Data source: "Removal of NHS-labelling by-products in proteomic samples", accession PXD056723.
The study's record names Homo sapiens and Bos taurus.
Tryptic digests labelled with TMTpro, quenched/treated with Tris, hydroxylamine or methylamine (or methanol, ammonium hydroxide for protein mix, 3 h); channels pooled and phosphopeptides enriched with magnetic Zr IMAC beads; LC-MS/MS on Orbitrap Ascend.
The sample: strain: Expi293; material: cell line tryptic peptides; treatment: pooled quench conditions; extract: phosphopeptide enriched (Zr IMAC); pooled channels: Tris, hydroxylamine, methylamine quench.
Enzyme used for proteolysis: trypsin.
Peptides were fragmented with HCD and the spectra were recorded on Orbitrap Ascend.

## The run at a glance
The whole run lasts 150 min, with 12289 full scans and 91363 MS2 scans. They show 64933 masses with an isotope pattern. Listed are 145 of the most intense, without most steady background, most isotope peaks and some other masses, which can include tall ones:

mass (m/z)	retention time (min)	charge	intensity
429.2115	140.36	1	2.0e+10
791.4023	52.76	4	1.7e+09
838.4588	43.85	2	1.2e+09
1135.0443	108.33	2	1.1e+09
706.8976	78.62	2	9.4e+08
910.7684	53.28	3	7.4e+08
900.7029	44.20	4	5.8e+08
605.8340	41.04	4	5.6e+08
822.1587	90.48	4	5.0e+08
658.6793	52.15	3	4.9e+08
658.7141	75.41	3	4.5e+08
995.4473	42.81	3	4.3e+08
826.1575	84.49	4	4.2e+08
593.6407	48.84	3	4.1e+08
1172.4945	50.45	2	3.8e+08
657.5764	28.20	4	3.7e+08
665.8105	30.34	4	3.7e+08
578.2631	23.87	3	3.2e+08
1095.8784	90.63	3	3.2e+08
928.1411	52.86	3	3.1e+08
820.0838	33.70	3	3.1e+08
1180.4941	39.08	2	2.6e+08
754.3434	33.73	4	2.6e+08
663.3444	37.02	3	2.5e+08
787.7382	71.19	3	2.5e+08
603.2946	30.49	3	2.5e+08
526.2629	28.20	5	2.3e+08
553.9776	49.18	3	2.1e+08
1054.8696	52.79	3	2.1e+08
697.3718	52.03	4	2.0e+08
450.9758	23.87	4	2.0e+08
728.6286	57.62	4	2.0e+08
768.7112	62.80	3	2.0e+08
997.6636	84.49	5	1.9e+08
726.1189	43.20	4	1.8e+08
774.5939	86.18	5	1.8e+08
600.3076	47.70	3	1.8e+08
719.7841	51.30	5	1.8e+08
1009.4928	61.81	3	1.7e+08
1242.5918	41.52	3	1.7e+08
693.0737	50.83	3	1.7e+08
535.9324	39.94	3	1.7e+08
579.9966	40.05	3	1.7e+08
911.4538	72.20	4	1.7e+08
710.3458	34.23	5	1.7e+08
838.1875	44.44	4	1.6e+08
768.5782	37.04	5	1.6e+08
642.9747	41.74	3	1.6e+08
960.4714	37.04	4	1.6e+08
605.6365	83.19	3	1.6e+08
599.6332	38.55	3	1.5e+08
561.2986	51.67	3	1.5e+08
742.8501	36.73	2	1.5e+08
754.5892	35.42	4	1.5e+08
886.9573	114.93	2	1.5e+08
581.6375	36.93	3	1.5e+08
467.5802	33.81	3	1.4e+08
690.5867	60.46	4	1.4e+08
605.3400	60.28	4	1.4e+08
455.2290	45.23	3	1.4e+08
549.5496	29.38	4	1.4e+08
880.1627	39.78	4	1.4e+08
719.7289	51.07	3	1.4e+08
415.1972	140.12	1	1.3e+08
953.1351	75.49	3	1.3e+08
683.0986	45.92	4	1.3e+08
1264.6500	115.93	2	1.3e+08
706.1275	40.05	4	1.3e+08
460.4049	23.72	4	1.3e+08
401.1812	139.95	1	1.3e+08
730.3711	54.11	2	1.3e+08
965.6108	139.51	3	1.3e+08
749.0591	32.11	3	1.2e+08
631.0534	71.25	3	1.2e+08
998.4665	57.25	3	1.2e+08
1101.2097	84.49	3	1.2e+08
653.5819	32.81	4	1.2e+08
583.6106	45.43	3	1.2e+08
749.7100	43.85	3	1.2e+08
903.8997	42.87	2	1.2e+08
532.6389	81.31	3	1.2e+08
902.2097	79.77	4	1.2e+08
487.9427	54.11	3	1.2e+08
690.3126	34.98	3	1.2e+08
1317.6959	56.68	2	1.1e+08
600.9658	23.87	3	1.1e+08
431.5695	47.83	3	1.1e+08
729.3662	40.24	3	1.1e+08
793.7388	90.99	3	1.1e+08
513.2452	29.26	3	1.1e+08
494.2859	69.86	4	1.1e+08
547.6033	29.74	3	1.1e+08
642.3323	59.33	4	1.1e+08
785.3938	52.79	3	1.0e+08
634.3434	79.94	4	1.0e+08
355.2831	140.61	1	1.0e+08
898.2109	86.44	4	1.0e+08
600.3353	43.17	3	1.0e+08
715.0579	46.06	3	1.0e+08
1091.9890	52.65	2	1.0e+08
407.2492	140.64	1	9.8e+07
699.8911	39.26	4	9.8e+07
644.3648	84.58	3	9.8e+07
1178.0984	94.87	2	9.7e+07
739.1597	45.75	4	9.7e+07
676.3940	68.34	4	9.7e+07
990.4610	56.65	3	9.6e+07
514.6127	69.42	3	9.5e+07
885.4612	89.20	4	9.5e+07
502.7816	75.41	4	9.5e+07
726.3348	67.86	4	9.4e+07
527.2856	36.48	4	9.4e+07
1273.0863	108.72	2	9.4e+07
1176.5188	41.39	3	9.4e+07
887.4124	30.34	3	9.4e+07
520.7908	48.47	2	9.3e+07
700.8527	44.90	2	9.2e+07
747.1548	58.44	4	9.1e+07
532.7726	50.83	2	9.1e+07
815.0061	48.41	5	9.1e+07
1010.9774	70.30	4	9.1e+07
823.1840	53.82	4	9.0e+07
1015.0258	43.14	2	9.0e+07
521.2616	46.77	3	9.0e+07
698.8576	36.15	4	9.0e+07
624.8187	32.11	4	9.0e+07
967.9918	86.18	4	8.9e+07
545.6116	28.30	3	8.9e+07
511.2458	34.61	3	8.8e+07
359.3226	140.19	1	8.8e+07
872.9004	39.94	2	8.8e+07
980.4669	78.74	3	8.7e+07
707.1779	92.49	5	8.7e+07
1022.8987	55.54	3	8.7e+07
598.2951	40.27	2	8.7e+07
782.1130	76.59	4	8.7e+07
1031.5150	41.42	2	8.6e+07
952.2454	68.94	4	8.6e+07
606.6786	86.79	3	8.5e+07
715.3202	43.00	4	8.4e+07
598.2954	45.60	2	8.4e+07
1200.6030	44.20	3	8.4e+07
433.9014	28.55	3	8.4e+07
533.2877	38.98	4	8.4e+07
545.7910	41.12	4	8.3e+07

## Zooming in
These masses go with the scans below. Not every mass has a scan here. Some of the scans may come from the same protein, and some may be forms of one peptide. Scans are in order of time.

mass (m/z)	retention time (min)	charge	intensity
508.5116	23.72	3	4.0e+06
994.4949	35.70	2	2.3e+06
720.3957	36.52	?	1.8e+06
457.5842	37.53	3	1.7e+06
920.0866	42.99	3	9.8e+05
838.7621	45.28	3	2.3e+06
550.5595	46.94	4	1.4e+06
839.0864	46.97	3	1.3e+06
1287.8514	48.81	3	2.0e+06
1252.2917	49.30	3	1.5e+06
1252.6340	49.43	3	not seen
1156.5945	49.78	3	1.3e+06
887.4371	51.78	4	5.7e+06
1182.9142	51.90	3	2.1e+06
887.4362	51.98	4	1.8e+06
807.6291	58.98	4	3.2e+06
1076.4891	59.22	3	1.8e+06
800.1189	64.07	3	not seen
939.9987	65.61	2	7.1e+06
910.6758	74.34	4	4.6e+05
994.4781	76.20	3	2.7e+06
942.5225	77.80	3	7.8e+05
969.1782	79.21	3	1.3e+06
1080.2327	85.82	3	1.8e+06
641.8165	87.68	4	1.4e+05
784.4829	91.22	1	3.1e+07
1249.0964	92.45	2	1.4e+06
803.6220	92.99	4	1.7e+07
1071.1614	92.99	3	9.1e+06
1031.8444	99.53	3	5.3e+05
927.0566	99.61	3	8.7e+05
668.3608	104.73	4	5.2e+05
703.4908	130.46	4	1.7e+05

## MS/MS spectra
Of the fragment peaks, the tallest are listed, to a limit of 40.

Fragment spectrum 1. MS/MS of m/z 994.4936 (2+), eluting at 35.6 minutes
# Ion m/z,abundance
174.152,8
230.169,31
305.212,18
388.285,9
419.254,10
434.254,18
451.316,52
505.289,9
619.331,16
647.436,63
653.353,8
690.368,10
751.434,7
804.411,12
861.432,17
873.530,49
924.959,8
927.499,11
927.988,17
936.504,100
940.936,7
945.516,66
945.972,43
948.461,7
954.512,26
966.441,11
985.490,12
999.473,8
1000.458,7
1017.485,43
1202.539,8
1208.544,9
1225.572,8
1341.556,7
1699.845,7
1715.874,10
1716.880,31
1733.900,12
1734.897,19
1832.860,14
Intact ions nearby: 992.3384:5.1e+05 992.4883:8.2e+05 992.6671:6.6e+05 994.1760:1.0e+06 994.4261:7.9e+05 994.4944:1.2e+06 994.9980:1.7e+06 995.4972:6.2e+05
Peak identities: 451.316 (y1 +K(tmtpro)), 647.436 (y3 +PV), 873.530 (y5 +PE), 434.254 (b1 +(tmtpro)-E), 505.289 (b2 +A), 619.331 (b3 +N), 690.368 (b4 +A), 804.411 (b5 +N), 861.432 (b6 +G), 948.461 (b7 +S), 1341.556 (b10 +S(ph)PE), 1017.485 (b8-H3PO4), 945.516 (p-H3PO4(2+)), 985.490 (p-H2O(2+)), 305.212 (tag ion)
Hits:
1. (tmtpro)-EANANGSS(ph)PEPVK(tmtpro) | 0.98

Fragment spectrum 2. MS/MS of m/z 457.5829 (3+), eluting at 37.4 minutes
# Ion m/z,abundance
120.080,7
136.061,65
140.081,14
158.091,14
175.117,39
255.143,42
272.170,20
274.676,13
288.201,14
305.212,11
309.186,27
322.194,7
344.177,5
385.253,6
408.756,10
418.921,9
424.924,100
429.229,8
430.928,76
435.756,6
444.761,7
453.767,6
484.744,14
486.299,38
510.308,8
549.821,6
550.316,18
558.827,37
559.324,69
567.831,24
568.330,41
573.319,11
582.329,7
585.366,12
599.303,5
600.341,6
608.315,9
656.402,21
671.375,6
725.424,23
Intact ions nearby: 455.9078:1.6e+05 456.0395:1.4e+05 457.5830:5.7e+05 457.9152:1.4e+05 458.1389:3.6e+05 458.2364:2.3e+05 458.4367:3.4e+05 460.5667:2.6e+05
Peak identities: 175.117 (y1 +R), 272.170 (y2 +P), 385.253 (y3 +L), 486.299 (y4 +T), 585.366 (y5 +V), 656.402 (y6 +A), 274.676 (b2(2+) +(tmtpro)-SR), 158.091 (y1-NH3), 255.143 (y2-NH3), 725.424 (y7-H3PO4), 309.186 (b3-H3PO4(2+)), 444.761 (b6-H3PO4(2+)), 484.744 (b6-H2O(2+)), 549.821 (b8-H3PO4(2+)), 424.924 (p-H3PO4(3+)), 305.212 (tag ion)
Hits:
1. (tmtpro)-SRS(ph)AVTLPR | 0.98

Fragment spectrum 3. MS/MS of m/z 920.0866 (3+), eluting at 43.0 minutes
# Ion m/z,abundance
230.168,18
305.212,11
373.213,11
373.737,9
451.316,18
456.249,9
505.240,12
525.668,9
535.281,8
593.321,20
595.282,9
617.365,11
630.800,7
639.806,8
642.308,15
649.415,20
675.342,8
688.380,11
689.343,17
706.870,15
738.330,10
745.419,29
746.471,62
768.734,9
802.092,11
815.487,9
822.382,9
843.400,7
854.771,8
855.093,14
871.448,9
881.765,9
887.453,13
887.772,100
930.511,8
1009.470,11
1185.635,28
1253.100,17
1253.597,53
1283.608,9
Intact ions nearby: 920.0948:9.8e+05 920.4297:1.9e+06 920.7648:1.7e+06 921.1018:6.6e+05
Peak identities: 451.316 (y1 +K(tmtpro)), 649.415 (y3 +PT), 746.471 (y4 +P), 373.737 (y4(2+)), 1283.608 (y9), 642.308 (y9(2+)), 843.400 (b4), 738.330 (b10(2+)), 822.382 (b12(2+) +PA), 815.487 (y5-H3PO4), 930.511 (y6-H3PO4), 1185.635 (y9-H3PO4), 593.321 (y9-H3PO4(2+)), 617.365 (b3-H3PO4), 745.419 (b4-H3PO4), 373.213 (b4-H3PO4(2+)), 1009.470 (b6-H3PO4), 505.240 (b6-H3PO4(2+)), 639.806 (b9-H3PO4(2+)), 689.343 (b10-H3PO4(2+)), 305.212 (tag ion)
Hits:
1. (tmtpro)-RS(ph)SQPS(ph)PTAVPASDS(ph)PPTK(tmtpro) | 0.55
2. (tmtpro)-RSS(ph)QPS(ph)PTAVPASDS(ph)PPTK(tmtpro) | 0.40

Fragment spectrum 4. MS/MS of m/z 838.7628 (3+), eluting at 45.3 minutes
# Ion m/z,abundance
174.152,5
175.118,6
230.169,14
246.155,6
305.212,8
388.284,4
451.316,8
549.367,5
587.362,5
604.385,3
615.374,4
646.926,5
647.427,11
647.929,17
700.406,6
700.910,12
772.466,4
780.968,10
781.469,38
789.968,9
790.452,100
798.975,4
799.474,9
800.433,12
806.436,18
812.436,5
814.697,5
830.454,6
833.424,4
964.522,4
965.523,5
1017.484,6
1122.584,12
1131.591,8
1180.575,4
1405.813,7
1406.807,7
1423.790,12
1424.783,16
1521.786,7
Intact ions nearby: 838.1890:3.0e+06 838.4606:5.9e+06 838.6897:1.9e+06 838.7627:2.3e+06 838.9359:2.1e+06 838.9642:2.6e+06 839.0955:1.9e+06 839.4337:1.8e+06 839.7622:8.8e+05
Peak identities: 175.118 (y1 +R), 246.155 (y2 +A), 587.362 (y8(2+)), 700.406 (y10(2+) +PE), 1017.484 (b8-H3PO4), 305.212 (tag ion)
Hits:
1. (tmtpro)-EANANGSS(ph)PEPVK(tmtpro)AVEAR | 0.45
2. (tmtpro)-EANANGS(ph)SPEPVK(tmtpro)AVEAR | 0.15
3. other | 0.40

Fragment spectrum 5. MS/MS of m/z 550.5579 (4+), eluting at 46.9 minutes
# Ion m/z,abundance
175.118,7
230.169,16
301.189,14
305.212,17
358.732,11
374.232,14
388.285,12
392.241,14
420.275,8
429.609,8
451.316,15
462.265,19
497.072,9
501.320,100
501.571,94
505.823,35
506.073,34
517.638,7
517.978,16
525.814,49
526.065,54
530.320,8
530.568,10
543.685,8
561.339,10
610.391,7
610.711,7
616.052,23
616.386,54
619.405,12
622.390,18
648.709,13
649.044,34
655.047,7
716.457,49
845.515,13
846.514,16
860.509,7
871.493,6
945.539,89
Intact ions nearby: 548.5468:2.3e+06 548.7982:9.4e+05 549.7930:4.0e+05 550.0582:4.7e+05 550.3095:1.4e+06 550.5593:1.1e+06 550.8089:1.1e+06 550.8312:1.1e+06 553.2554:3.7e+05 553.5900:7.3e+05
Peak identities: 175.118 (y1 +R), 392.241 (b1 +(tmtpro)-S), 945.539 (b6), 305.212 (tag ion)
Hits:
1. (tmtpro)-SSRPGREDVGAAGARRPR | 0.60
2. other | 0.40

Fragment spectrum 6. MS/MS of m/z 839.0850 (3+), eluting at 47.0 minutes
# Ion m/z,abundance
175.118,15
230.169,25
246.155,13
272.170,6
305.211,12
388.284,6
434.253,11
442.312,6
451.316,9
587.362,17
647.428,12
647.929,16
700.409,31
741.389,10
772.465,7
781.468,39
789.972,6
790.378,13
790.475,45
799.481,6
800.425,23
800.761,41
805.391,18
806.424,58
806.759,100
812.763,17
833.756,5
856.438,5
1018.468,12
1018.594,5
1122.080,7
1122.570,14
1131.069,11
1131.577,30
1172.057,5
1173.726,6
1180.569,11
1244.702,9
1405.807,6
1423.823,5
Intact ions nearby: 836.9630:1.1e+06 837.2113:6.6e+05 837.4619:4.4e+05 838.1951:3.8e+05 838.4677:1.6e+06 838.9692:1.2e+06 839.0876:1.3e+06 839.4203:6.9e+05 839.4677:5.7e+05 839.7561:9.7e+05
Peak identities: 175.118 (y1 +R), 246.155 (y2 +A), 1173.726 (y8), 587.362 (y8(2+)), 700.409 (y10(2+) +PE), 434.253 (b1 +(tmtpro)-E), 805.391 (b5), 1018.468 (b8-H3PO4), 1122.080 (b17-H3PO4(2+)), 806.424 (p-H3PO4(3+)), 305.211 (tag ion), 806.759 (p-H3PO4(3+) M+1)
Hits:
1. (tmtpro)-EANAN(deam)GS(ph)SPEPVK(tmtpro)AVEAR | 0.55
2. (tmtpro)-EAN(deam)ANGS(ph)SPEPVK(tmtpro)AVEAR | 0.05
3. other | 0.40

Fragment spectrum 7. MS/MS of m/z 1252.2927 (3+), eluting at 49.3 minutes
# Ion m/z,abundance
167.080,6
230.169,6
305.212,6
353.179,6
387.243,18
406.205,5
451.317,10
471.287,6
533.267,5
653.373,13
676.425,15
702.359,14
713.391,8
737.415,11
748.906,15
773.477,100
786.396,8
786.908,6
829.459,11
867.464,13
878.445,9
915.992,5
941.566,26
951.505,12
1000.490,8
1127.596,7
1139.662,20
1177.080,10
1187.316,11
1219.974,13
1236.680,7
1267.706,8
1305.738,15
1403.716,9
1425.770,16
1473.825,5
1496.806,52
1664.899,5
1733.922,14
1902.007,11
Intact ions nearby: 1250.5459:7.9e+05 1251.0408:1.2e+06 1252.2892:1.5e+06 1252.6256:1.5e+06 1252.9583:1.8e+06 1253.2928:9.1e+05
Peak identities: 451.317 (y1 +K(tmtpro)), 676.425 (y3 +PQ), 773.477 (y4 +P), 387.243 (y4(2+)), 941.566 (y6 +PA), 471.287 (y6(2+)), 1139.662 (y8 +PT), 1403.716 (y10 +PS(ph)), 702.359 (y10(2+)), 786.396 (y12(2+) +PA), 878.445 (y14(2+) +PS), 1267.706 (b6), 1425.770 (b8 +SA), 713.391 (b8(2+)), 1496.806 (b9 +A), 748.906 (b9(2+)), 1664.899 (b11 +PA), 1000.490 (b14(2+) +S(ph)PA), 1305.738 (y10-H3PO4), 653.373 (y10-H3PO4(2+)), 1473.825 (y12-H3PO4), 737.415 (y12-H3PO4(2+)), 829.459 (y14-H3PO4(2+)), 1733.922 (b12-H3PO4), 867.464 (b12-H3PO4(2+)), 915.992 (b13-H3PO4(2+)), 1902.007 (b14-H3PO4), 951.505 (b14-H3PO4(2+)), 1127.596 (b18-H3PO4(2+)), 353.179 (internal PAPS), 305.212 (tag ion)
Hits:
1. (tmtpro)-ASNEK(tmtpro)ESAAPAS(ph)PAPSPAPS(ph)PTPAPPQK(tmtpro) | 0.98

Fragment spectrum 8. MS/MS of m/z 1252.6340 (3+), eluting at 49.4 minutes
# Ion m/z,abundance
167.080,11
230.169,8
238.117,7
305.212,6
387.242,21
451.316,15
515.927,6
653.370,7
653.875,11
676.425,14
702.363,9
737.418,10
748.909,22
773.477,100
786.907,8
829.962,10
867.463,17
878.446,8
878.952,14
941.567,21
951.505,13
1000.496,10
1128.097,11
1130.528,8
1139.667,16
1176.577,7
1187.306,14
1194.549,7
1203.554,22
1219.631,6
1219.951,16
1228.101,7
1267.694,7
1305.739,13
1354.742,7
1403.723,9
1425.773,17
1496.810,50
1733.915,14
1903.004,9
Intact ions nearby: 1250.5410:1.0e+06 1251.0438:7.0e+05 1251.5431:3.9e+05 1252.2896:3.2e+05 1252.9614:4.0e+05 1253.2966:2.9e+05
Peak identities: 451.316 (y1 +K(tmtpro)), 676.425 (y3 +PQ), 773.477 (y4 +P), 387.242 (y4(2+)), 941.567 (y6 +PA), 1139.667 (y8 +PT), 1403.723 (y10 +PS(ph)), 702.363 (y10(2+)), 878.446 (y14(2+)), 1267.694 (b6), 1354.742 (b7 +S), 1425.773 (b8 +A), 1496.810 (b9 +A), 748.909 (b9(2+)), 1000.496 (b14(2+)), 1176.577 (b18(2+)), 1305.739 (y10-H3PO4), 653.370 (y10-H3PO4(2+)), 737.418 (y12-H3PO4(2+)), 1733.915 (b12-H3PO4), 867.463 (b12-H3PO4(2+)), 951.505 (b14-H3PO4(2+)), 1219.631 (p-H3PO4(3+)), 305.212 (tag ion), 653.875 (y10-H3PO4(2+) M+1), 878.952 (y14(2+) M+1)
Hits:
1. (tmtpro)-ASNEK(tmtpro)ESAAPAS(ph)PAPSPAPS(ph)PTPAPPQK(tmtpro) isolated at M+1 | 0.80
2. (tmtpro)-ASNEK(tmtpro)ESAAPAS(ph)PAPSPAPSPT(ph)PAPPQK(tmtpro) isolated at M+1 | 0.10

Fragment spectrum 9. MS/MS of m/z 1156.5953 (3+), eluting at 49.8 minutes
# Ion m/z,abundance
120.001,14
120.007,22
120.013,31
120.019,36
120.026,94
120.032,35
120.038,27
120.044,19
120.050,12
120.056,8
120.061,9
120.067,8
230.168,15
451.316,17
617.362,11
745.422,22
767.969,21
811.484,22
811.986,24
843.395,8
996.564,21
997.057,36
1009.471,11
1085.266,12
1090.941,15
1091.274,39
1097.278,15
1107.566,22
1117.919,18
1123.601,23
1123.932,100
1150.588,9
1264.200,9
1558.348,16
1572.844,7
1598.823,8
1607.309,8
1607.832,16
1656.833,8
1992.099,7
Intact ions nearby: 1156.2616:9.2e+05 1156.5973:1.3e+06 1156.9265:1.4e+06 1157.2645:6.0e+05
Peak identities: 451.316 (y1 +K(tmtpro)), 767.969 (y8(2+)), 811.484 (y9(2+) +S), 1992.099 (y13), 996.564 (y13(2+)), 843.395 (b4), 617.362 (b3-H3PO4), 745.422 (b4-H3PO4), 1009.471 (b6-H3PO4), 1123.601 (p-H3PO4(3+)), 1150.588 (p-NH3(3+)), 811.986 (y9(2+) M+1), 997.057 (y13(2+) M+1), 1123.932 (p-H3PO4(3+) M+1)
Hits:
1. (tmtpro)-RSS(ph)QPS(ph)PTAVPASDSPPTK(tmtpro)QEVK(tmtpro) isolated at M+1 | 0.45
2. (tmtpro)-RS(ph)SQPS(ph)PTAVPASDSPPTK(tmtpro)QEVK(tmtpro) isolated at M+1 | 0.40
3. other | 0.15

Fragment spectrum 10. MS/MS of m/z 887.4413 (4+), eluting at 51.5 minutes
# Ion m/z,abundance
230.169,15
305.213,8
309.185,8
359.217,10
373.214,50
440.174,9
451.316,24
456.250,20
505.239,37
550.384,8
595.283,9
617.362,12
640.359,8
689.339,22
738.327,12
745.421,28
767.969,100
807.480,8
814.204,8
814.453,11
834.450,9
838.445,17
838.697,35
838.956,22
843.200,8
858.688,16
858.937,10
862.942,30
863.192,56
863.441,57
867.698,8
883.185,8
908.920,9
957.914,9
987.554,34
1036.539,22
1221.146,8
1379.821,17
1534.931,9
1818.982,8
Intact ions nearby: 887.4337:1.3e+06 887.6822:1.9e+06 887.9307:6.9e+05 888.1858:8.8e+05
Peak identities: 451.316 (y1 +K(tmtpro)), 550.384 (y2 +V), 807.480 (y4 +QE), 1534.931 (y8), 767.969 (y8(2+)), 1036.539 (y13(2+)), 738.327 (b10(2+)), 987.554 (y13-H3PO4(2+)), 617.362 (b3-H3PO4), 309.185 (b3-H3PO4(2+)), 745.421 (b4-H3PO4), 373.214 (b4-H3PO4(2+)), 505.239 (b6-H3PO4(2+)), 689.339 (b10-H3PO4(2+)), 957.914 (b15-H3PO4(2+)), 862.942 (p-H3PO4(4+)), 883.185 (p-NH3(4+)), 305.213 (tag ion), 863.192 (p-H3PO4(4+) M+1), 863.441 (p-H3PO4(4+) M+2)
Hits:
1. (tmtpro)-RSS(ph)QPS(ph)PTAVPASDS(ph)PPTK(tmtpro)QEVK(tmtpro) | 0.55
2. (tmtpro)-RS(ph)SQPS(ph)PTAVPASDS(ph)PPTK(tmtpro)QEVK(tmtpro) | 0.25
3. (tmtpro)-RSS(ph)QPS(ph)PTAVPAS(ph)DSPPTK(tmtpro)QEVK(tmtpro) | 0.05
4. other | 0.15

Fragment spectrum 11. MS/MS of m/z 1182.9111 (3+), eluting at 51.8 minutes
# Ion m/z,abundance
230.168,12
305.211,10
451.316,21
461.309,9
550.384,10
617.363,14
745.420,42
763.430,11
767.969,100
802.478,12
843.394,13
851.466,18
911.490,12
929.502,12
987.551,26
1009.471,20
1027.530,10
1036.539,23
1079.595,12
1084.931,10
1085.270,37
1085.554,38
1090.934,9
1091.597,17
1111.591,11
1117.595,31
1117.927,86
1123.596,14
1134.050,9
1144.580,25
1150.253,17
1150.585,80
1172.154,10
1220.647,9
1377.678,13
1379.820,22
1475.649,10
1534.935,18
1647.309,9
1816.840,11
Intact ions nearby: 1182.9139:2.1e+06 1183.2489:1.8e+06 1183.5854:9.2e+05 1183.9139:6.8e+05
Peak identities: 451.316 (y1 +K(tmtpro)), 550.384 (y2 +V), 1534.935 (y8), 767.969 (y8(2+)), 851.466 (y9(2+) +S(ph)), 1036.539 (y13(2+)), 1220.647 (y17(2+)), 461.309 (b1 +(tmtpro)-R), 843.394 (b4 +SS(ph)Q), 1475.649 (b10), 802.478 (y9-H3PO4(2+)), 987.551 (y13-H3PO4(2+)), 1027.530 (y13-H2O(2+)), 617.363 (b3-H3PO4), 745.420 (b4-H3PO4), 1009.471 (b6-H3PO4), 1377.678 (b10-H3PO4), 1150.253 (p-H3PO4(3+)), 305.211 (tag ion)
Hits:
1. (tmtpro)-RSS(ph)QPS(ph)PTAVPASDS(ph)PPTK(tmtpro)QEVK(tmtpro) | 0.35
2. (tmtpro)-RS(ph)SQPS(ph)PTAVPASDS(ph)PPTK(tmtpro)QEVK(tmtpro) | 0.25
3. (tmtpro)-RSS(ph)QPSPT(ph)AVPASDS(ph)PPTK(tmtpro)QEVK(tmtpro) | 0.10
4. (tmtpro)-RS(ph)SQPSPT(ph)AVPASDS(ph)PPTK(tmtpro)QEVK(tmtpro) | 0.05
5. other | 0.25

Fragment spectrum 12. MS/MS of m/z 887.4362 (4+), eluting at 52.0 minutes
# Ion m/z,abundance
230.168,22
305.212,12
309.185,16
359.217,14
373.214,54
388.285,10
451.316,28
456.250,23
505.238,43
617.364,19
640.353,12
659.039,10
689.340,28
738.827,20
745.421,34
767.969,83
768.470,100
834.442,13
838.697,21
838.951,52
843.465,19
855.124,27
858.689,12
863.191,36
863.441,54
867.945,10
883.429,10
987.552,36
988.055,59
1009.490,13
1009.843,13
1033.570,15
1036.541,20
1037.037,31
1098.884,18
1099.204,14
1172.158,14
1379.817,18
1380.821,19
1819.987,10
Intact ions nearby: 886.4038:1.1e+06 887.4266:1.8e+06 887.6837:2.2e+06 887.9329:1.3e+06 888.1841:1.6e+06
Peak identities: 451.316 (y1 +K(tmtpro)), 767.969 (y8(2+)), 1036.541 (y13(2+)), 987.552 (y13-H3PO4(2+)), 617.364 (b3-H3PO4), 309.185 (b3-H3PO4(2+)), 745.421 (b4-H3PO4), 373.214 (b4-H3PO4(2+)), 1009.490 (b6-H3PO4), 505.238 (b6-H3PO4(2+)), 689.340 (b10-H3PO4(2+)), 305.212 (tag ion), 768.470 (y8(2+) M+1), 988.055 (y13-H3PO4(2+) M+1), 1037.037 (y13(2+) M+1)
Hits:
1. (tmtpro)-RSS(ph)QPS(ph)PTAVPASDS(ph)PPTK(tmtpro)QEVK(tmtpro) | 0.30
2. (tmtpro)-RS(ph)SQPS(ph)PTAVPASDS(ph)PPTK(tmtpro)QEVK(tmtpro) | 0.15
3. (tmtpro)-RSS(ph)QPS(ph)PTAVPAS(ph)DSPPTK(tmtpro)QEVK(tmtpro) | 0.05
4. other | 0.50

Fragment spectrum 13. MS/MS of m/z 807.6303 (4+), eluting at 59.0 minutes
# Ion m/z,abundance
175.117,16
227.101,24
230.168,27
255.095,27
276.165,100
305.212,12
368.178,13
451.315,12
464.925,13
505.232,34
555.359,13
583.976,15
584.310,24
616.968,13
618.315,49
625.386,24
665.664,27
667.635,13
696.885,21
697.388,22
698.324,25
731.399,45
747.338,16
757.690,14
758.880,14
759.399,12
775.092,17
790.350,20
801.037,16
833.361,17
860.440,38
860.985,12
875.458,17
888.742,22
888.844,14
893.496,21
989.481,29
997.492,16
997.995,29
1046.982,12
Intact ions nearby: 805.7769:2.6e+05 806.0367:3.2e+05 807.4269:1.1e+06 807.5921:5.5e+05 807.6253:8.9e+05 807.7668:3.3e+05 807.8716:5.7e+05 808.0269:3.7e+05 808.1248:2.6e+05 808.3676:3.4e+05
Peak identities: 175.117 (y1 +R), 276.165 (y2 +T), 505.232 (y4 +ND), 618.315 (y5 +L), 731.399 (y6 +L), 860.440 (y7 +E), 989.481 (y8 +E), 696.885 (b7-H3PO4(2+)), 875.458 (b10-H3PO4(2+)), 997.492 (b12-H3PO4(2+)), 305.212 (tag ion), 697.388 (b7-H3PO4(2+) M+1), 997.995 (b12-H3PO4(2+) M+1)
Hits:
1. (tmtpro)-K(tmtpro)REEGS(ph)DIEDEDM(ox)EELLNDTR | 0.90

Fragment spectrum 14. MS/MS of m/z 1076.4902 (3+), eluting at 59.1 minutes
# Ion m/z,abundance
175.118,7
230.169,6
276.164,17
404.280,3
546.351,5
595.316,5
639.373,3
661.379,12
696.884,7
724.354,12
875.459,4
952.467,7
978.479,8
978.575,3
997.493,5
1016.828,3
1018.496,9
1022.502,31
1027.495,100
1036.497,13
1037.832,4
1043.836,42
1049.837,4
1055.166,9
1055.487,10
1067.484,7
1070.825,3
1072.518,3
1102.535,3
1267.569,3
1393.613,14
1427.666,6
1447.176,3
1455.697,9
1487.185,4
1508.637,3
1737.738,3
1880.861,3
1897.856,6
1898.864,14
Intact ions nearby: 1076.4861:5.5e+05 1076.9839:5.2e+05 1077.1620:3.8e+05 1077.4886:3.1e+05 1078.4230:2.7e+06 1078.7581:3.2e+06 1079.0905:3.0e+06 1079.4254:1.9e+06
Peak identities: 175.118 (y1 +R), 276.164 (y2 +T), 1737.738 (y14), 639.373 (b6-H3PO4(2+)), 696.884 (b7-H3PO4(2+)), 875.459 (b10-H3PO4(2+)), 997.493 (b12-H3PO4(2+)), 1427.666 (b19-H3PO4(2+)), 1043.836 (p-H3PO4(3+)), 1055.166 (p-CH4SO(3+)), 1070.825 (p-NH3(3+))
Hits:
1. (tmtpro)-K(tmtpro)REEGS(ph)DIEDEDM(ox)EELLNDTR | 0.90

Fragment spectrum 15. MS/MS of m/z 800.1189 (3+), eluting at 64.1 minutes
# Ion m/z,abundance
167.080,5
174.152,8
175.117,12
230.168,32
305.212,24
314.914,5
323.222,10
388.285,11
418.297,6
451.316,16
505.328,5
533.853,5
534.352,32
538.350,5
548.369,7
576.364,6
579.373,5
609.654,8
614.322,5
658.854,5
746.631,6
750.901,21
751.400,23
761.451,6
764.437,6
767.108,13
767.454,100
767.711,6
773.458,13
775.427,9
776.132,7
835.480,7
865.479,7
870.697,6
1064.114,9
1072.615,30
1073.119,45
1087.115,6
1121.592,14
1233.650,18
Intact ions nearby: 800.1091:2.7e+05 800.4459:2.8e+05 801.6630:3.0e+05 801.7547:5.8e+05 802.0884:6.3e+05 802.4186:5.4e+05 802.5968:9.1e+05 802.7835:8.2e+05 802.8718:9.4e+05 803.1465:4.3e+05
Peak identities: 451.316 (y1 +K(tmtpro)), 538.350 (y2 +S), 534.352 (y4(2+) +PK(tmtpro)), 418.297 (b1 +(tmtpro)-L), 505.328 (b2 +S), 576.364 (b3 +A), 764.437 (b5 +ST), 835.480 (b6 +A), 1233.650 (b10-H3PO4), 548.369 (a3), 767.454 (p-H3PO4(3+)), 305.212 (tag ion)
Hits:
1. (tmtpro)-LSASTASELS(ph)PK(tmtpro)SK(tmtpro) | 0.75
2. (tmtpro)-LSASTAS(ph)ELSPK(tmtpro)SK(tmtpro) | 0.10
3. other | 0.15

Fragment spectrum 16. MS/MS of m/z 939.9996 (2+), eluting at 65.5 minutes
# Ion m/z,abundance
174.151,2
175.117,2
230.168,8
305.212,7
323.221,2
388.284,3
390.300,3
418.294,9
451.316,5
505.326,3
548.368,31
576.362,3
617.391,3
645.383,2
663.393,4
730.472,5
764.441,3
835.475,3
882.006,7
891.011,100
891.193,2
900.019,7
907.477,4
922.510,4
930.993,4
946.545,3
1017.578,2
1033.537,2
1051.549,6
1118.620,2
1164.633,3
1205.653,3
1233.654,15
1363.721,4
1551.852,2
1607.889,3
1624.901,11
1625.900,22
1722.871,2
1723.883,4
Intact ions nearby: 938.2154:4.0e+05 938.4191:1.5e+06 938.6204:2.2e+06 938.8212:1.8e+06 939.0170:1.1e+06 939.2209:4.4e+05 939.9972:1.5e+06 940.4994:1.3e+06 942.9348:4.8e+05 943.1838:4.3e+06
Peak identities: 451.316 (y1 +K(tmtpro)), 548.368 (y2 +P), 418.294 (b1 +(tmtpro)-L), 505.326 (b2 +S), 576.362 (b3 +A), 663.393 (b4 +S), 764.441 (b5 +T), 835.475 (b6 +A), 922.510 (b7 +S), 1051.549 (b8 +E), 1164.633 (b9 +L), 617.391 (y3-H3PO4), 730.472 (y4-H3PO4), 946.545 (y6-H3PO4), 1017.578 (y7-H3PO4), 1118.620 (y8-H3PO4), 1205.653 (y9-H3PO4), 1363.721 (y11-H3PO4), 645.383 (b4-H2O), 1033.537 (b8-H2O), 1233.654 (b10-H3PO4), 390.300 (a1), 891.011 (p-H3PO4(2+)), 930.993 (p-H2O(2+)), 305.212 (tag ion)
Hits:
1. (tmtpro)-LSASTASELS(ph)PK(tmtpro) | 0.99

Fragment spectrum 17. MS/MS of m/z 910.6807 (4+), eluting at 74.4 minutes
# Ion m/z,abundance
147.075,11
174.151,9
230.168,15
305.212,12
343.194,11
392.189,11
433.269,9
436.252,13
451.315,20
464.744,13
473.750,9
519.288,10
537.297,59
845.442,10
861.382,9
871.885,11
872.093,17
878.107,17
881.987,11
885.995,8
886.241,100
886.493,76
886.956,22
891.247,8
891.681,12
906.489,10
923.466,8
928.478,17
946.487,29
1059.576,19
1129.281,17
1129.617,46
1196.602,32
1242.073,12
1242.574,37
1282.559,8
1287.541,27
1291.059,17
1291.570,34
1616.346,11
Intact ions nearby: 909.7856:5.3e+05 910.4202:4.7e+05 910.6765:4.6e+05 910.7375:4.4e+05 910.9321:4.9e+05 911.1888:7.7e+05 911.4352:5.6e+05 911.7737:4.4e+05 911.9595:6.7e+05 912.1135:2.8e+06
Peak identities: 147.075 (y1 +Q), 343.194 (y3 +PV), 1196.602 (y11), 1291.059 (y24(2+)), 436.252 (b1 +(tmtpro)-M), 537.297 (b2 +T), 845.442 (b6), 946.487 (b7 +T), 1059.576 (b8 +L), 1242.073 (y24-H3PO4(2+)), 1282.559 (y24-NH3(2+)), 519.288 (b2-H2O), 928.478 (b7-H2O), 305.212 (tag ion), 1291.570 (y24(2+) M+1)
Hits:
1. (tmtpro)-MTPPGGTLPGAEDVYGGSRDT(ph)PPHHGVQTPVQ | 0.50
2. (tmtpro)-MTPPGGTLPGAEDVYGGS(ph)RDTPPHHGVQTPVQ | 0.25
3. (tmtpro)-MTPPGGTLPGAEDVYGGSRDTPPHHGVQT(ph)PVQ | 0.10
4. (tmtpro)-MTPPGGTLPGAEDVY(ph)GGSRDTPPHHGVQTPVQ | 0.05

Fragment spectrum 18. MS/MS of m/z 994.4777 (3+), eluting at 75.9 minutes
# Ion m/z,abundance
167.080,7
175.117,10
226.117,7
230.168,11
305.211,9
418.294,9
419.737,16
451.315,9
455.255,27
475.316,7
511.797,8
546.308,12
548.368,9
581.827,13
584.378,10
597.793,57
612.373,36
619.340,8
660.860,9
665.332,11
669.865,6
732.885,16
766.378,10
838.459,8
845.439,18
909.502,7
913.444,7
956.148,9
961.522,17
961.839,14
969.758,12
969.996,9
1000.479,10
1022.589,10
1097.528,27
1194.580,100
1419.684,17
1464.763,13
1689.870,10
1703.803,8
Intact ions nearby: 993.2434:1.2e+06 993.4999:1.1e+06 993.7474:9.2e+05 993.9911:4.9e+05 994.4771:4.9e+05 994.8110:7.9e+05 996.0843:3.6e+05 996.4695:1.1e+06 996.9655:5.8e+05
Peak identities: 175.117 (y1 +R), 665.332 (y5), 766.378 (y6 +T), 913.444 (y7 +F), 1000.479 (y8 +S), 1097.528 (y9 +P), 1194.580 (y10 +P), 597.793 (y10(2+)), 1419.684 (y12 +PQ), 418.294 (b1 +(tmtpro)-L), 475.316 (b2 +G), 612.373 (b3 +H), 838.459 (b5 +PE), 419.737 (b5(2+)), 909.502 (b6 +A), 455.255 (b6(2+)), 1022.589 (b7 +L), 511.797 (b7(2+)), 619.340 (b10(2+) +SAG), 669.865 (b11(2+) +T), 1703.803 (y16-H3PO4), 546.308 (b8-H2O(2+)), 581.827 (b9-H2O(2+)), 660.860 (b11-H2O(2+)), 1464.763 (b13-H3PO4), 732.885 (b13-H3PO4(2+)), 1689.870 (b15-H3PO4), 845.439 (b15-H3PO4(2+)), 584.378 (a3), 226.117 (internal PQ), 305.211 (tag ion)
Hits:
1. (tmtpro)-LGHPEALSAGTGS(ph)PQPPSFTYAQQR | 0.60
2. (tmtpro)-LGHPEALS(ph)AGTGSPQPPSFTYAQQR | 0.35

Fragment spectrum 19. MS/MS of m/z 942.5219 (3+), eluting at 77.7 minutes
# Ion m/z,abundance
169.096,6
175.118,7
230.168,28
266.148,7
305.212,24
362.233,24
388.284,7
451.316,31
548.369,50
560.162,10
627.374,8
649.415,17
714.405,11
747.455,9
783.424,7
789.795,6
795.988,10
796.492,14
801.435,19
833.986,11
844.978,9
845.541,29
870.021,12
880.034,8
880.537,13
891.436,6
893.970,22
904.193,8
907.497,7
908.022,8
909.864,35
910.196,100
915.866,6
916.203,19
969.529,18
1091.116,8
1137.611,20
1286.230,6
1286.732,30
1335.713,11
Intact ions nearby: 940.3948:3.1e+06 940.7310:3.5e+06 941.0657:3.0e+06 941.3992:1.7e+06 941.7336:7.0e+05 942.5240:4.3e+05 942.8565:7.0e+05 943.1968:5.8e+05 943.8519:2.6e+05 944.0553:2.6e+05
Peak identities: 451.316 (y1 +K(tmtpro)), 548.369 (y2 +P), 649.415 (y3 +T), 845.541 (y5 +PV), 844.978 (y9(2+)), 362.233 (b1 +(tmtpro)-G), 627.374 (b4 +PPA), 714.405 (b5 +S), 801.435 (b6 +S), 969.529 (b8 +PA), 1137.611 (b10 +PA), 833.986 (b12(2+) +PK(tmtpro)), 795.988 (y9-H3PO4(2+)), 880.034 (y11-H3PO4(2+)), 783.424 (b6-H2O), 909.864 (p-H3PO4(3+)), 169.096 (internal PA), 266.148 (internal PPA), 305.212 (tag ion), 796.492 (y9-H3PO4(2+) M+1), 880.537 (y11-H3PO4(2+) M+1), 910.196 (p-H3PO4(3+) M+1)
Hits:
1. (tmtpro)-GPPASSPAPAPK(tmtpro)FS(ph)PVTPK(tmtpro) | 0.99

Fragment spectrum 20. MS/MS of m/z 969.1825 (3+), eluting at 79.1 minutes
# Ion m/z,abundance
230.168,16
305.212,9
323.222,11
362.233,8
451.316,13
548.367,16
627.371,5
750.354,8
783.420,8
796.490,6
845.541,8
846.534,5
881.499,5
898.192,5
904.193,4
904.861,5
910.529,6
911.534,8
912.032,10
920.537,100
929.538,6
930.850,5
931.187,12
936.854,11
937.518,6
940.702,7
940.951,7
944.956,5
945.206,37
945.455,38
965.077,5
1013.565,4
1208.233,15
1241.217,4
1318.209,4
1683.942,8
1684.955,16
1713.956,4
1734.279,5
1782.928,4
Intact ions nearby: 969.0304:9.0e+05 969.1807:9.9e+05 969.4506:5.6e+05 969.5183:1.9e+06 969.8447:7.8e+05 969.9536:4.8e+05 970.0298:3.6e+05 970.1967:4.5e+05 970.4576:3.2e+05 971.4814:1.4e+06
Relative to scan 19, this peptide measures about 79.98 Da heavier. The peaks in common include that scan's b1, b4, y1, y2 and y5.
Peak identities: 451.316 (y1 +K(tmtpro)), 548.367 (y2 +P), 845.541 (y5 +PVT), 362.233 (b1 +(tmtpro)-G), 627.371 (b4 +PPA), 783.420 (b6-H3PO4), 305.212 (tag ion)
Hits:
1. (tmtpro)-GPPASS(ph)PAPAPK(tmtpro)FS(ph)PVTPK(tmtpro) | 0.70
2. (tmtpro)-GPPAS(ph)SPAPAPK(tmtpro)FS(ph)PVTPK(tmtpro) | 0.15
3. other | 0.15

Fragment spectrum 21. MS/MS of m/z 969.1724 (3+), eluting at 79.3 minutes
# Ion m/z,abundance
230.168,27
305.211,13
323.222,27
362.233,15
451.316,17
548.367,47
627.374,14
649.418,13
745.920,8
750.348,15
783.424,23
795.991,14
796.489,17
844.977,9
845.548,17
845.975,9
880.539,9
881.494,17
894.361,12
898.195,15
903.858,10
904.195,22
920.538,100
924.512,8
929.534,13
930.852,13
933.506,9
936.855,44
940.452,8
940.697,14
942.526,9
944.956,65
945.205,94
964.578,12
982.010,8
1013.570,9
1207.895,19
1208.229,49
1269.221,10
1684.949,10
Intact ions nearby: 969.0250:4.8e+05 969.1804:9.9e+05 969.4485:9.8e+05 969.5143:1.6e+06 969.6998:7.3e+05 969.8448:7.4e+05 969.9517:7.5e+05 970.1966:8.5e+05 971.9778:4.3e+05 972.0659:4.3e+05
Compared with scan 19, this peptide measures about 79.95 Da heavier. Recurring here: that scan's b1, b4, y1, y2, y3 and y9(2+).
Peak identities: 451.316 (y1 +K(tmtpro)), 548.367 (y2 +P), 649.418 (y3 +T), 844.977 (y9(2+)), 362.233 (b1 +(tmtpro)-G), 627.374 (b4 +PPA), 795.991 (y9-H3PO4(2+)), 783.424 (b6-H3PO4), 982.010 (b14-H3PO4(2+)), 305.211 (tag ion), 796.489 (y9-H3PO4(2+) M+1)
Hits:
1. (tmtpro)-GPPASS(ph)PAPAPK(tmtpro)FS(ph)PVTPK(tmtpro) | 0.75
2. (tmtpro)-GPPAS(ph)SPAPAPK(tmtpro)FS(ph)PVTPK(tmtpro) | 0.15

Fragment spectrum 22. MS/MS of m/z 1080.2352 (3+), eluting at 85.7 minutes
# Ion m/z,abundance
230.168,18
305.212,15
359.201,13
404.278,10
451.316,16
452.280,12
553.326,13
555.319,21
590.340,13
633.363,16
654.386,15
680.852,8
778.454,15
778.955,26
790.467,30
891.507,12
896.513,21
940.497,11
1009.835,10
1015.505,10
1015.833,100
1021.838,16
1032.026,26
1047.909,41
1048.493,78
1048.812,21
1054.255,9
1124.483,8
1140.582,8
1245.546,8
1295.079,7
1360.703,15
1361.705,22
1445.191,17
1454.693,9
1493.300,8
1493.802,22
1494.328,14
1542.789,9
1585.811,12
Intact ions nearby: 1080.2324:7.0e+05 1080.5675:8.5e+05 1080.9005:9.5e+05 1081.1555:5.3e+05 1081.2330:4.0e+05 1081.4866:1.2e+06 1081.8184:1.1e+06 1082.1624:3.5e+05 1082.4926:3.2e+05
Peak identities: 451.316 (y1 +K(tmtpro)), 790.467 (y4 +PNQ), 1360.703 (y11), 680.852 (y11(2+)), 1585.811 (y14 +PGA), 452.280 (b1 +(tmtpro)-F), 553.326 (b2 +T), 778.454 (b9-H3PO4(2+)), 305.212 (tag ion), 778.955 (b9-H3PO4(2+) M+1), 1361.705 (y11 M+1)
Hits:
1. (tmtpro)-FTPVASK(tmtpro)FS(ph)PGAPGGSGSQPNQK(tmtpro) | 0.70
2. (tmtpro)-FTPVAS(ph)K(tmtpro)FSPGAPGGSGSQPNQK(tmtpro) | 0.15

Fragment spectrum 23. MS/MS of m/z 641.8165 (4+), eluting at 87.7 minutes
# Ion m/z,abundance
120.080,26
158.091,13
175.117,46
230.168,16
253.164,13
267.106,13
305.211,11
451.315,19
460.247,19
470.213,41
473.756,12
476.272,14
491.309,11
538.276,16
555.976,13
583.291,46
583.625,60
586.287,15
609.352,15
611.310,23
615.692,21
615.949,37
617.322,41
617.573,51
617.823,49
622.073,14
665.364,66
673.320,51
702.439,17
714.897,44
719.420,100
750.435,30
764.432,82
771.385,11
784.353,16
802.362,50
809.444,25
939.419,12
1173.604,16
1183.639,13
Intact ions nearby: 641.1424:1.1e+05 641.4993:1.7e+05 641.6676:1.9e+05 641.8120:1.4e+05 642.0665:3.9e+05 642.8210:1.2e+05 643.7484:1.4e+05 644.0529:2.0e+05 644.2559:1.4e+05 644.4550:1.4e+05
Peak identities: 175.117 (y1 +R), 460.247 (y4 +LGD), 615.949 (y16(3+)), 491.309 (b2 +(tmtpro)-SV), 719.420 (b4 +ID), 665.364 (b9(2+)), 714.897 (b10(2+) +V), 764.432 (b11(2+) +V), 158.091 (y1-NH3), 586.287 (y6-H3PO4), 673.320 (y7-H3PO4), 802.362 (y8-H3PO4), 939.419 (y9-H3PO4), 470.213 (y9-H3PO4(2+)), 617.322 (p-H3PO4(4+)), 267.106 (internal HE), 305.211 (tag ion), 617.573 (p-H3PO4(4+) M+1), 617.823 (p-H3PO4(4+) M+2)
Hits:
1. (tmtpro)-SVIDLRPEDVVHESGS(ph)LGDR | 0.90
2. (tmtpro)-SVIDLRPEDVVHES(ph)GSLGDR | 0.05

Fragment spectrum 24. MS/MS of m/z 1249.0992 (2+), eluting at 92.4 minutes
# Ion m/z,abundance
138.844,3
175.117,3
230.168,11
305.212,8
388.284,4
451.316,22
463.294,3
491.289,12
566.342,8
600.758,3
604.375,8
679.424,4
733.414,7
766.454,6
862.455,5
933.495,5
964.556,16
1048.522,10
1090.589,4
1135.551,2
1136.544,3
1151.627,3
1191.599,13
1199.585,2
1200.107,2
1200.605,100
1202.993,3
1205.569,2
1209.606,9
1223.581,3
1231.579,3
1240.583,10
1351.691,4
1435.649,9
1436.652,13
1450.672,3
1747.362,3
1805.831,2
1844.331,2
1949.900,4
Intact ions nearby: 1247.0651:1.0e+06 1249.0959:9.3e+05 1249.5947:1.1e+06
Peak identities: 451.316 (y1 +K(tmtpro)), 566.342 (y2 +D), 679.424 (y3 +I), 766.454 (y4 +S), 964.556 (y6 +PT), 491.289 (b1 +(tmtpro)-W), 604.375 (b2 +L), 733.414 (b3 +E), 862.455 (b4 +E), 933.495 (b5 +A), 1048.522 (b6 +D), 1135.551 (b7 +S), 1090.589 (y8-H3PO4), 1351.691 (y11-H3PO4), 1435.649 (b11-H3PO4), 463.294 (a1), 1200.107 (p-H3PO4(2+)), 1240.583 (p-NH3(2+)), 305.212 (tag ion), 1136.544 (b7 M+1), 1436.652 (b11-H3PO4 M+1)
Hits:
1. (tmtpro)-WLEEADSSSGS(ph)PTSIDK(tmtpro) | 0.90

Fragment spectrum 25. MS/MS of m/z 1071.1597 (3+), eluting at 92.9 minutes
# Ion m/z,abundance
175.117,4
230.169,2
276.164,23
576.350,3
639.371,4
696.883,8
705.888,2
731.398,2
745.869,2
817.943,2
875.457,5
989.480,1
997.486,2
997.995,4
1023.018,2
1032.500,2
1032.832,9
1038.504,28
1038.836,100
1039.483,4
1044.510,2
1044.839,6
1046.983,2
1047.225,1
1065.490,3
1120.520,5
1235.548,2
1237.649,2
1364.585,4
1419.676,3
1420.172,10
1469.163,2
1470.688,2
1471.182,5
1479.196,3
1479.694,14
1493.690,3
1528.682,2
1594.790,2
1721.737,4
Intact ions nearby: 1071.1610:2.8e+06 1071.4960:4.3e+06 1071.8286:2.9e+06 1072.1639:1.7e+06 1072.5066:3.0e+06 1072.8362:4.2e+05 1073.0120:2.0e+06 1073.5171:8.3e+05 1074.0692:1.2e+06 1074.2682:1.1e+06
Compared with scan 14, the neutral mass is about 15.99 Da lighter. Recurring here: that scan's y1 and y2. Moved by the same mass: scan 14's y14 to 1721.737.
Peak identities: 175.117 (y1 +R), 276.164 (y2 +T), 731.398 (y6), 989.480 (y8 +EE), 1120.520 (y9 +M), 1235.548 (y10 +D), 1364.585 (y11 +E), 1721.737 (y14 +IED), 576.350 (b4(2+)), 745.869 (b7(2+) +GS(ph)D), 639.371 (b6-H3PO4(2+)), 696.883 (b7-H3PO4(2+)), 817.943 (b9-H3PO4(2+)), 875.457 (b10-H3PO4(2+)), 997.486 (b12-H3PO4(2+)), 1419.676 (b19-H3PO4(2+)), 1038.504 (p-H3PO4(3+)), 1065.490 (p-NH3(3+)), 997.995 (b12-H3PO4(2+) M+1), 1038.836 (p-H3PO4(3+) M+1), 1420.172 (b19-H3PO4(2+) M+1)
Hits:
1. (tmtpro)-K(tmtpro)REEGS(ph)DIEDEDMEELLNDTR | 0.99

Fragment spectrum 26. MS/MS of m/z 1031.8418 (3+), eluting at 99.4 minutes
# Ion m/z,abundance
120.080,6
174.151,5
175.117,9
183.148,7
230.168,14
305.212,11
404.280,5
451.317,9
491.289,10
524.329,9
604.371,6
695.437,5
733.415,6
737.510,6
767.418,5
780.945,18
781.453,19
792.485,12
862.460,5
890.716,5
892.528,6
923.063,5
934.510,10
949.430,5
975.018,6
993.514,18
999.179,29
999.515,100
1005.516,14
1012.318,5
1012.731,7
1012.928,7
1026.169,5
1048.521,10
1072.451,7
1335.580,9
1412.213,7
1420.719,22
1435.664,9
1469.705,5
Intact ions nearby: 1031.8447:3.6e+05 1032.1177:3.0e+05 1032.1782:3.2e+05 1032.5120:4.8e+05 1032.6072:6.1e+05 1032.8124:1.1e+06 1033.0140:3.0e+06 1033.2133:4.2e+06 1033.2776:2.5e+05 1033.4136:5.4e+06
Compared with scan 24, this peptide measures about 596.32 Da heavier. The peaks in common include scan 24's b1, b2, b3, b4 and b6.
Peak identities: 175.117 (y1 +R), 524.329 (y7(2+)), 780.945 (y12(2+)), 491.289 (b1 +(tmtpro)-W), 604.371 (b2 +L), 733.415 (b3 +E), 862.460 (b4 +E), 1048.521 (b6 +AD), 1435.664 (b11-H3PO4), 999.179 (p-H3PO4(3+)), 1026.169 (p-NH3(3+)), 305.212 (tag ion), 781.453 (y12(2+) M+1), 999.515 (p-H3PO4(3+) M+1)
Hits:
1. (tmtpro)-WLEEADSSSGS(ph)PTSIDK(tmtpro)IAAQGR | 0.50
2. (tmtpro)-WLEEADS(ph)SSGSPTSIDK(tmtpro)IAAQGR | 0.15
3. (tmtpro)-WLEEADSS(ph)SGSPTSIDK(tmtpro)IAAQGR | 0.10
4. (tmtpro)-WLEEADSSS(ph)GSPTSIDK(tmtpro)IAAQGR | 0.10

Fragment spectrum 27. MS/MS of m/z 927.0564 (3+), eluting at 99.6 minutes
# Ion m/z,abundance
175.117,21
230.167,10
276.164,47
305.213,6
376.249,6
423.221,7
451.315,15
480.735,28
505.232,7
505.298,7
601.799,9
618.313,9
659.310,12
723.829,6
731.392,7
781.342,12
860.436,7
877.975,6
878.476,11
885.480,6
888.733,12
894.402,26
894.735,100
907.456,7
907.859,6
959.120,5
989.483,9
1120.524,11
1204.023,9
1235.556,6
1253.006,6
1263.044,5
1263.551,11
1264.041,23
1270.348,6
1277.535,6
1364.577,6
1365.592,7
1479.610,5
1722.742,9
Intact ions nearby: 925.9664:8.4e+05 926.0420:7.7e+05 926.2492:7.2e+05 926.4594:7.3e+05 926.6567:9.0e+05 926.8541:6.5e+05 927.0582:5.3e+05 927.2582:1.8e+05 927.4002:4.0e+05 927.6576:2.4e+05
Compared with scan 25, this peptide measures about 432.31 Da lighter. Shared peaks include scan 25's y1, y2, y6, y8, y9, y10 and y11.
Peak identities: 175.117 (y1 +R), 276.164 (y2 +T), 505.232 (y4 +ND), 618.313 (y5 +L), 731.392 (y6 +L), 860.436 (y7 +E), 989.483 (y8 +E), 1120.524 (y9 +M), 1235.556 (y10 +D), 1364.577 (y11 +E), 1479.610 (y12 +D), 423.221 (b5-H3PO4(2+)), 480.735 (b6-H3PO4(2+)), 601.799 (b8-H3PO4(2+)), 659.310 (b9-H3PO4(2+)), 723.829 (b10-H3PO4(2+)), 781.342 (b11-H3PO4(2+)), 894.402 (p-H3PO4(3+)), 305.213 (tag ion)
Hits:
1. (tmtpro)-REEGS(ph)DIEDEDMEELLNDTR | 0.99

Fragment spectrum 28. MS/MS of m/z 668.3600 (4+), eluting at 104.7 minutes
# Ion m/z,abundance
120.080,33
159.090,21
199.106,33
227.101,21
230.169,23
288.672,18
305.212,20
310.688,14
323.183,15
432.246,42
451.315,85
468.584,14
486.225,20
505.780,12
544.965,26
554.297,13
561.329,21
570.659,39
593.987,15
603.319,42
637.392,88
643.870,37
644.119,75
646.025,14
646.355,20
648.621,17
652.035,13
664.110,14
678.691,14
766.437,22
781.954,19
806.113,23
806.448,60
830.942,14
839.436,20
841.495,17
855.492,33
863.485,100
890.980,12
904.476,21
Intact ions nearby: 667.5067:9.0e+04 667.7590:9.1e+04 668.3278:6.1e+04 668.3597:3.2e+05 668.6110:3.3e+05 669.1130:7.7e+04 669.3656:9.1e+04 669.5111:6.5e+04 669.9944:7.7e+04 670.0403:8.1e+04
Peak identities: 451.315 (y1 +K(tmtpro)), 637.392 (y2 +W), 766.437 (y3 +E), 863.485 (y4 +P), 432.246 (y4(2+)), 505.780 (y5(2+) +F), 288.672 (b2(2+) +(tmtpro)-RD), 486.225 (b5(2+) +S(ph)LD), 468.584 (b6(3+) +K(tmtpro)), 830.942 (b9(2+) +SGL), 554.297 (b9(3+)), 904.476 (b10(2+) +F), 603.319 (b10(3+)), 310.688 (y2-NH3(2+)), 841.495 (y9-H2O(2+)), 323.183 (b3-H3PO4(2+)), 781.954 (b9-H3PO4(2+)), 855.492 (b10-H3PO4(2+)), 643.870 (p-H3PO4(4+)), 664.110 (p-NH3(4+)), 199.106 (internal PE-CO), 227.101 (internal PE), 120.080 (F immonium), 159.090 (W immonium), 305.212 (tag ion), 644.119 (p-H3PO4(4+) M+1)
Hits:
1. (tmtpro)-RDS(ph)LDK(tmtpro)SGLFPEWK(tmtpro) | 0.95

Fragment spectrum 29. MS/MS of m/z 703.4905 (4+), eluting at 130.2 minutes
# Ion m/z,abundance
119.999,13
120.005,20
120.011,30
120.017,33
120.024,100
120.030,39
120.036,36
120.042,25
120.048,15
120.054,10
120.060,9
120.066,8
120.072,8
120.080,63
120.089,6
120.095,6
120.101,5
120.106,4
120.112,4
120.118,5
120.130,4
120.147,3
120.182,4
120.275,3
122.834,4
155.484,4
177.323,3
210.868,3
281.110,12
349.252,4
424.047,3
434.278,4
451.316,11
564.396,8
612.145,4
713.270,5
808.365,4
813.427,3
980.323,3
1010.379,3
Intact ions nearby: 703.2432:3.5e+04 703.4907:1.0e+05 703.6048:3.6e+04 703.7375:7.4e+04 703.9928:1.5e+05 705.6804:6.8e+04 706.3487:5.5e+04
Peak identities: no assignments
Hits: no reliable match

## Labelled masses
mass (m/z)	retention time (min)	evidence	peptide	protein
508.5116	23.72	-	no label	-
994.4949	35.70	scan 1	(tmtpro)-EANANGSS(ph)PEPVK(tmtpro)	MAP7D1
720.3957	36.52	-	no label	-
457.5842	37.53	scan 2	(tmtpro)-SRS(ph)AVTLPR	MAP7D1
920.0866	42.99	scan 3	(tmtpro)-RS(ph)SQPS(ph)PTAVPASDS(ph)PPTK(tmtpro) (site uncertain)	MAP7D1
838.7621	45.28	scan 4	(tmtpro)-EANANGSS(ph)PEPVK(tmtpro)AVEAR (only a guess)	MAP7D1, if the peptide is right
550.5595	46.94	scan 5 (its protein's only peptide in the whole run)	(tmtpro)-SSRPGREDVGAAGARRPR (uncertain)	RP9, if the peptide is right (rests on one peptide)
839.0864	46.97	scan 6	(tmtpro)-EANAN(deam)GS(ph)SPEPVK(tmtpro)AVEAR (uncertain)	MAP7D1, if the peptide is right
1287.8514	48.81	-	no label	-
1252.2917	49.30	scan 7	(tmtpro)-ASNEK(tmtpro)ESAAPAS(ph)PAPSPAPS(ph)PTPAPPQK(tmtpro)	MAP7D1
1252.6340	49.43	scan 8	(tmtpro)-ASNEK(tmtpro)ESAAPAS(ph)PAPSPAPS(ph)PTPAPPQK(tmtpro) isolated at M+1 (site uncertain)	MAP7D1
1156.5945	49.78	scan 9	(tmtpro)-RSS(ph)QPS(ph)PTAVPASDSPPTK(tmtpro)QEVK(tmtpro) isolated at M+1 (site uncertain)	MAP7D1
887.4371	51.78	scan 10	(tmtpro)-RSS(ph)QPS(ph)PTAVPASDS(ph)PPTK(tmtpro)QEVK(tmtpro) (site uncertain)	MAP7D1
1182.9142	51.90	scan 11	(tmtpro)-RSS(ph)QPS(ph)PTAVPASDS(ph)PPTK(tmtpro)QEVK(tmtpro) (only a guess)	MAP7D1, if the peptide is right
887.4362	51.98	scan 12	(tmtpro)-RSS(ph)QPS(ph)PTAVPASDS(ph)PPTK(tmtpro)QEVK(tmtpro) (only a guess)	MAP7D1, if the peptide is right
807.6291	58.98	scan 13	(tmtpro)-K(tmtpro)REEGS(ph)DIEDEDM(ox)EELLNDTR	DDX55
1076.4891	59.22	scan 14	(tmtpro)-K(tmtpro)REEGS(ph)DIEDEDM(ox)EELLNDTR	DDX55
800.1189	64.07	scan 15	(tmtpro)-LSASTASELS(ph)PK(tmtpro)SK(tmtpro) (site uncertain)	MAP7D1
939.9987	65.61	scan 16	(tmtpro)-LSASTASELS(ph)PK(tmtpro)	MAP7D1
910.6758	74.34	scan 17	(tmtpro)-MTPPGGTLPGAEDVYGGSRDT(ph)PPHHGVQTPVQ (site uncertain)	POU3F2
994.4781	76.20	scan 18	(tmtpro)-LGHPEALSAGTGS(ph)PQPPSFTYAQQR (site uncertain)	ZYX
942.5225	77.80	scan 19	(tmtpro)-GPPASSPAPAPK(tmtpro)FS(ph)PVTPK(tmtpro)	ZYX
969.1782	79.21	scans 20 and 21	(tmtpro)-GPPASS(ph)PAPAPK(tmtpro)FS(ph)PVTPK(tmtpro) (site uncertain)	ZYX
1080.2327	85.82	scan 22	(tmtpro)-FTPVASK(tmtpro)FS(ph)PGAPGGSGSQPNQK(tmtpro) (site uncertain)	ZYX
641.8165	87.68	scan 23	(tmtpro)-SVIDLRPEDVVHESGS(ph)LGDR (site uncertain)	SYTL4
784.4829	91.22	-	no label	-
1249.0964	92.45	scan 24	(tmtpro)-WLEEADSSSGS(ph)PTSIDK(tmtpro)	POU3F2
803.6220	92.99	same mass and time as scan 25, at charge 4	(tmtpro)-K(tmtpro)REEGS(ph)DIEDEDMEELLNDTR	DDX55
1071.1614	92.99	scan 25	(tmtpro)-K(tmtpro)REEGS(ph)DIEDEDMEELLNDTR	DDX55
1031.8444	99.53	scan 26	(tmtpro)-WLEEADSSSGS(ph)PTSIDK(tmtpro)IAAQGR (site uncertain)	POU3F2
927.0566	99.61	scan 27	(tmtpro)-REEGS(ph)DIEDEDMEELLNDTR	DDX55
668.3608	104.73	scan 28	(tmtpro)-RDS(ph)LDK(tmtpro)SGLFPEWK(tmtpro)	SYTL4
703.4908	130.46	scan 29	no label	-

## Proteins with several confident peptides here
- Scans 1, 2, 3, 7, 8, 9, 10, 15 and 16: 7 peptides of MAP7 domain-containing protein 1 (MAP7D1, Q3KQU3). These scans cover residues 111-133, 311-319, 451-464, 533-560 and 735-747 of its 841 residues. Scans 4, 6, 11 and 12 may belong here too.
- Scans 13, 14, 25 and 27: 2 peptides of ATP-dependent RNA helicase DDX55 (DDX55, Q8NHQ9). These scans cover residues 539-559 of its 600 residues.
- Scans 17, 24 and 26: 3 peptides of POU domain, class 3, transcription factor 2 (POU3F2, P20265). These scans cover residues 331-353 and 412-443 of its 443 residues.
- Scans 18, 19, 20, 21 and 22: 3 peptides of Zyxin (ZYX, Q15942). These scans cover residues 254-320 of its 572 residues.
- Scans 23 and 28: 2 peptides of Synaptotagmin-like protein 4 (SYTL4, Q96C24). These scans cover residues 215-228 and 274-293 of its 671 residues.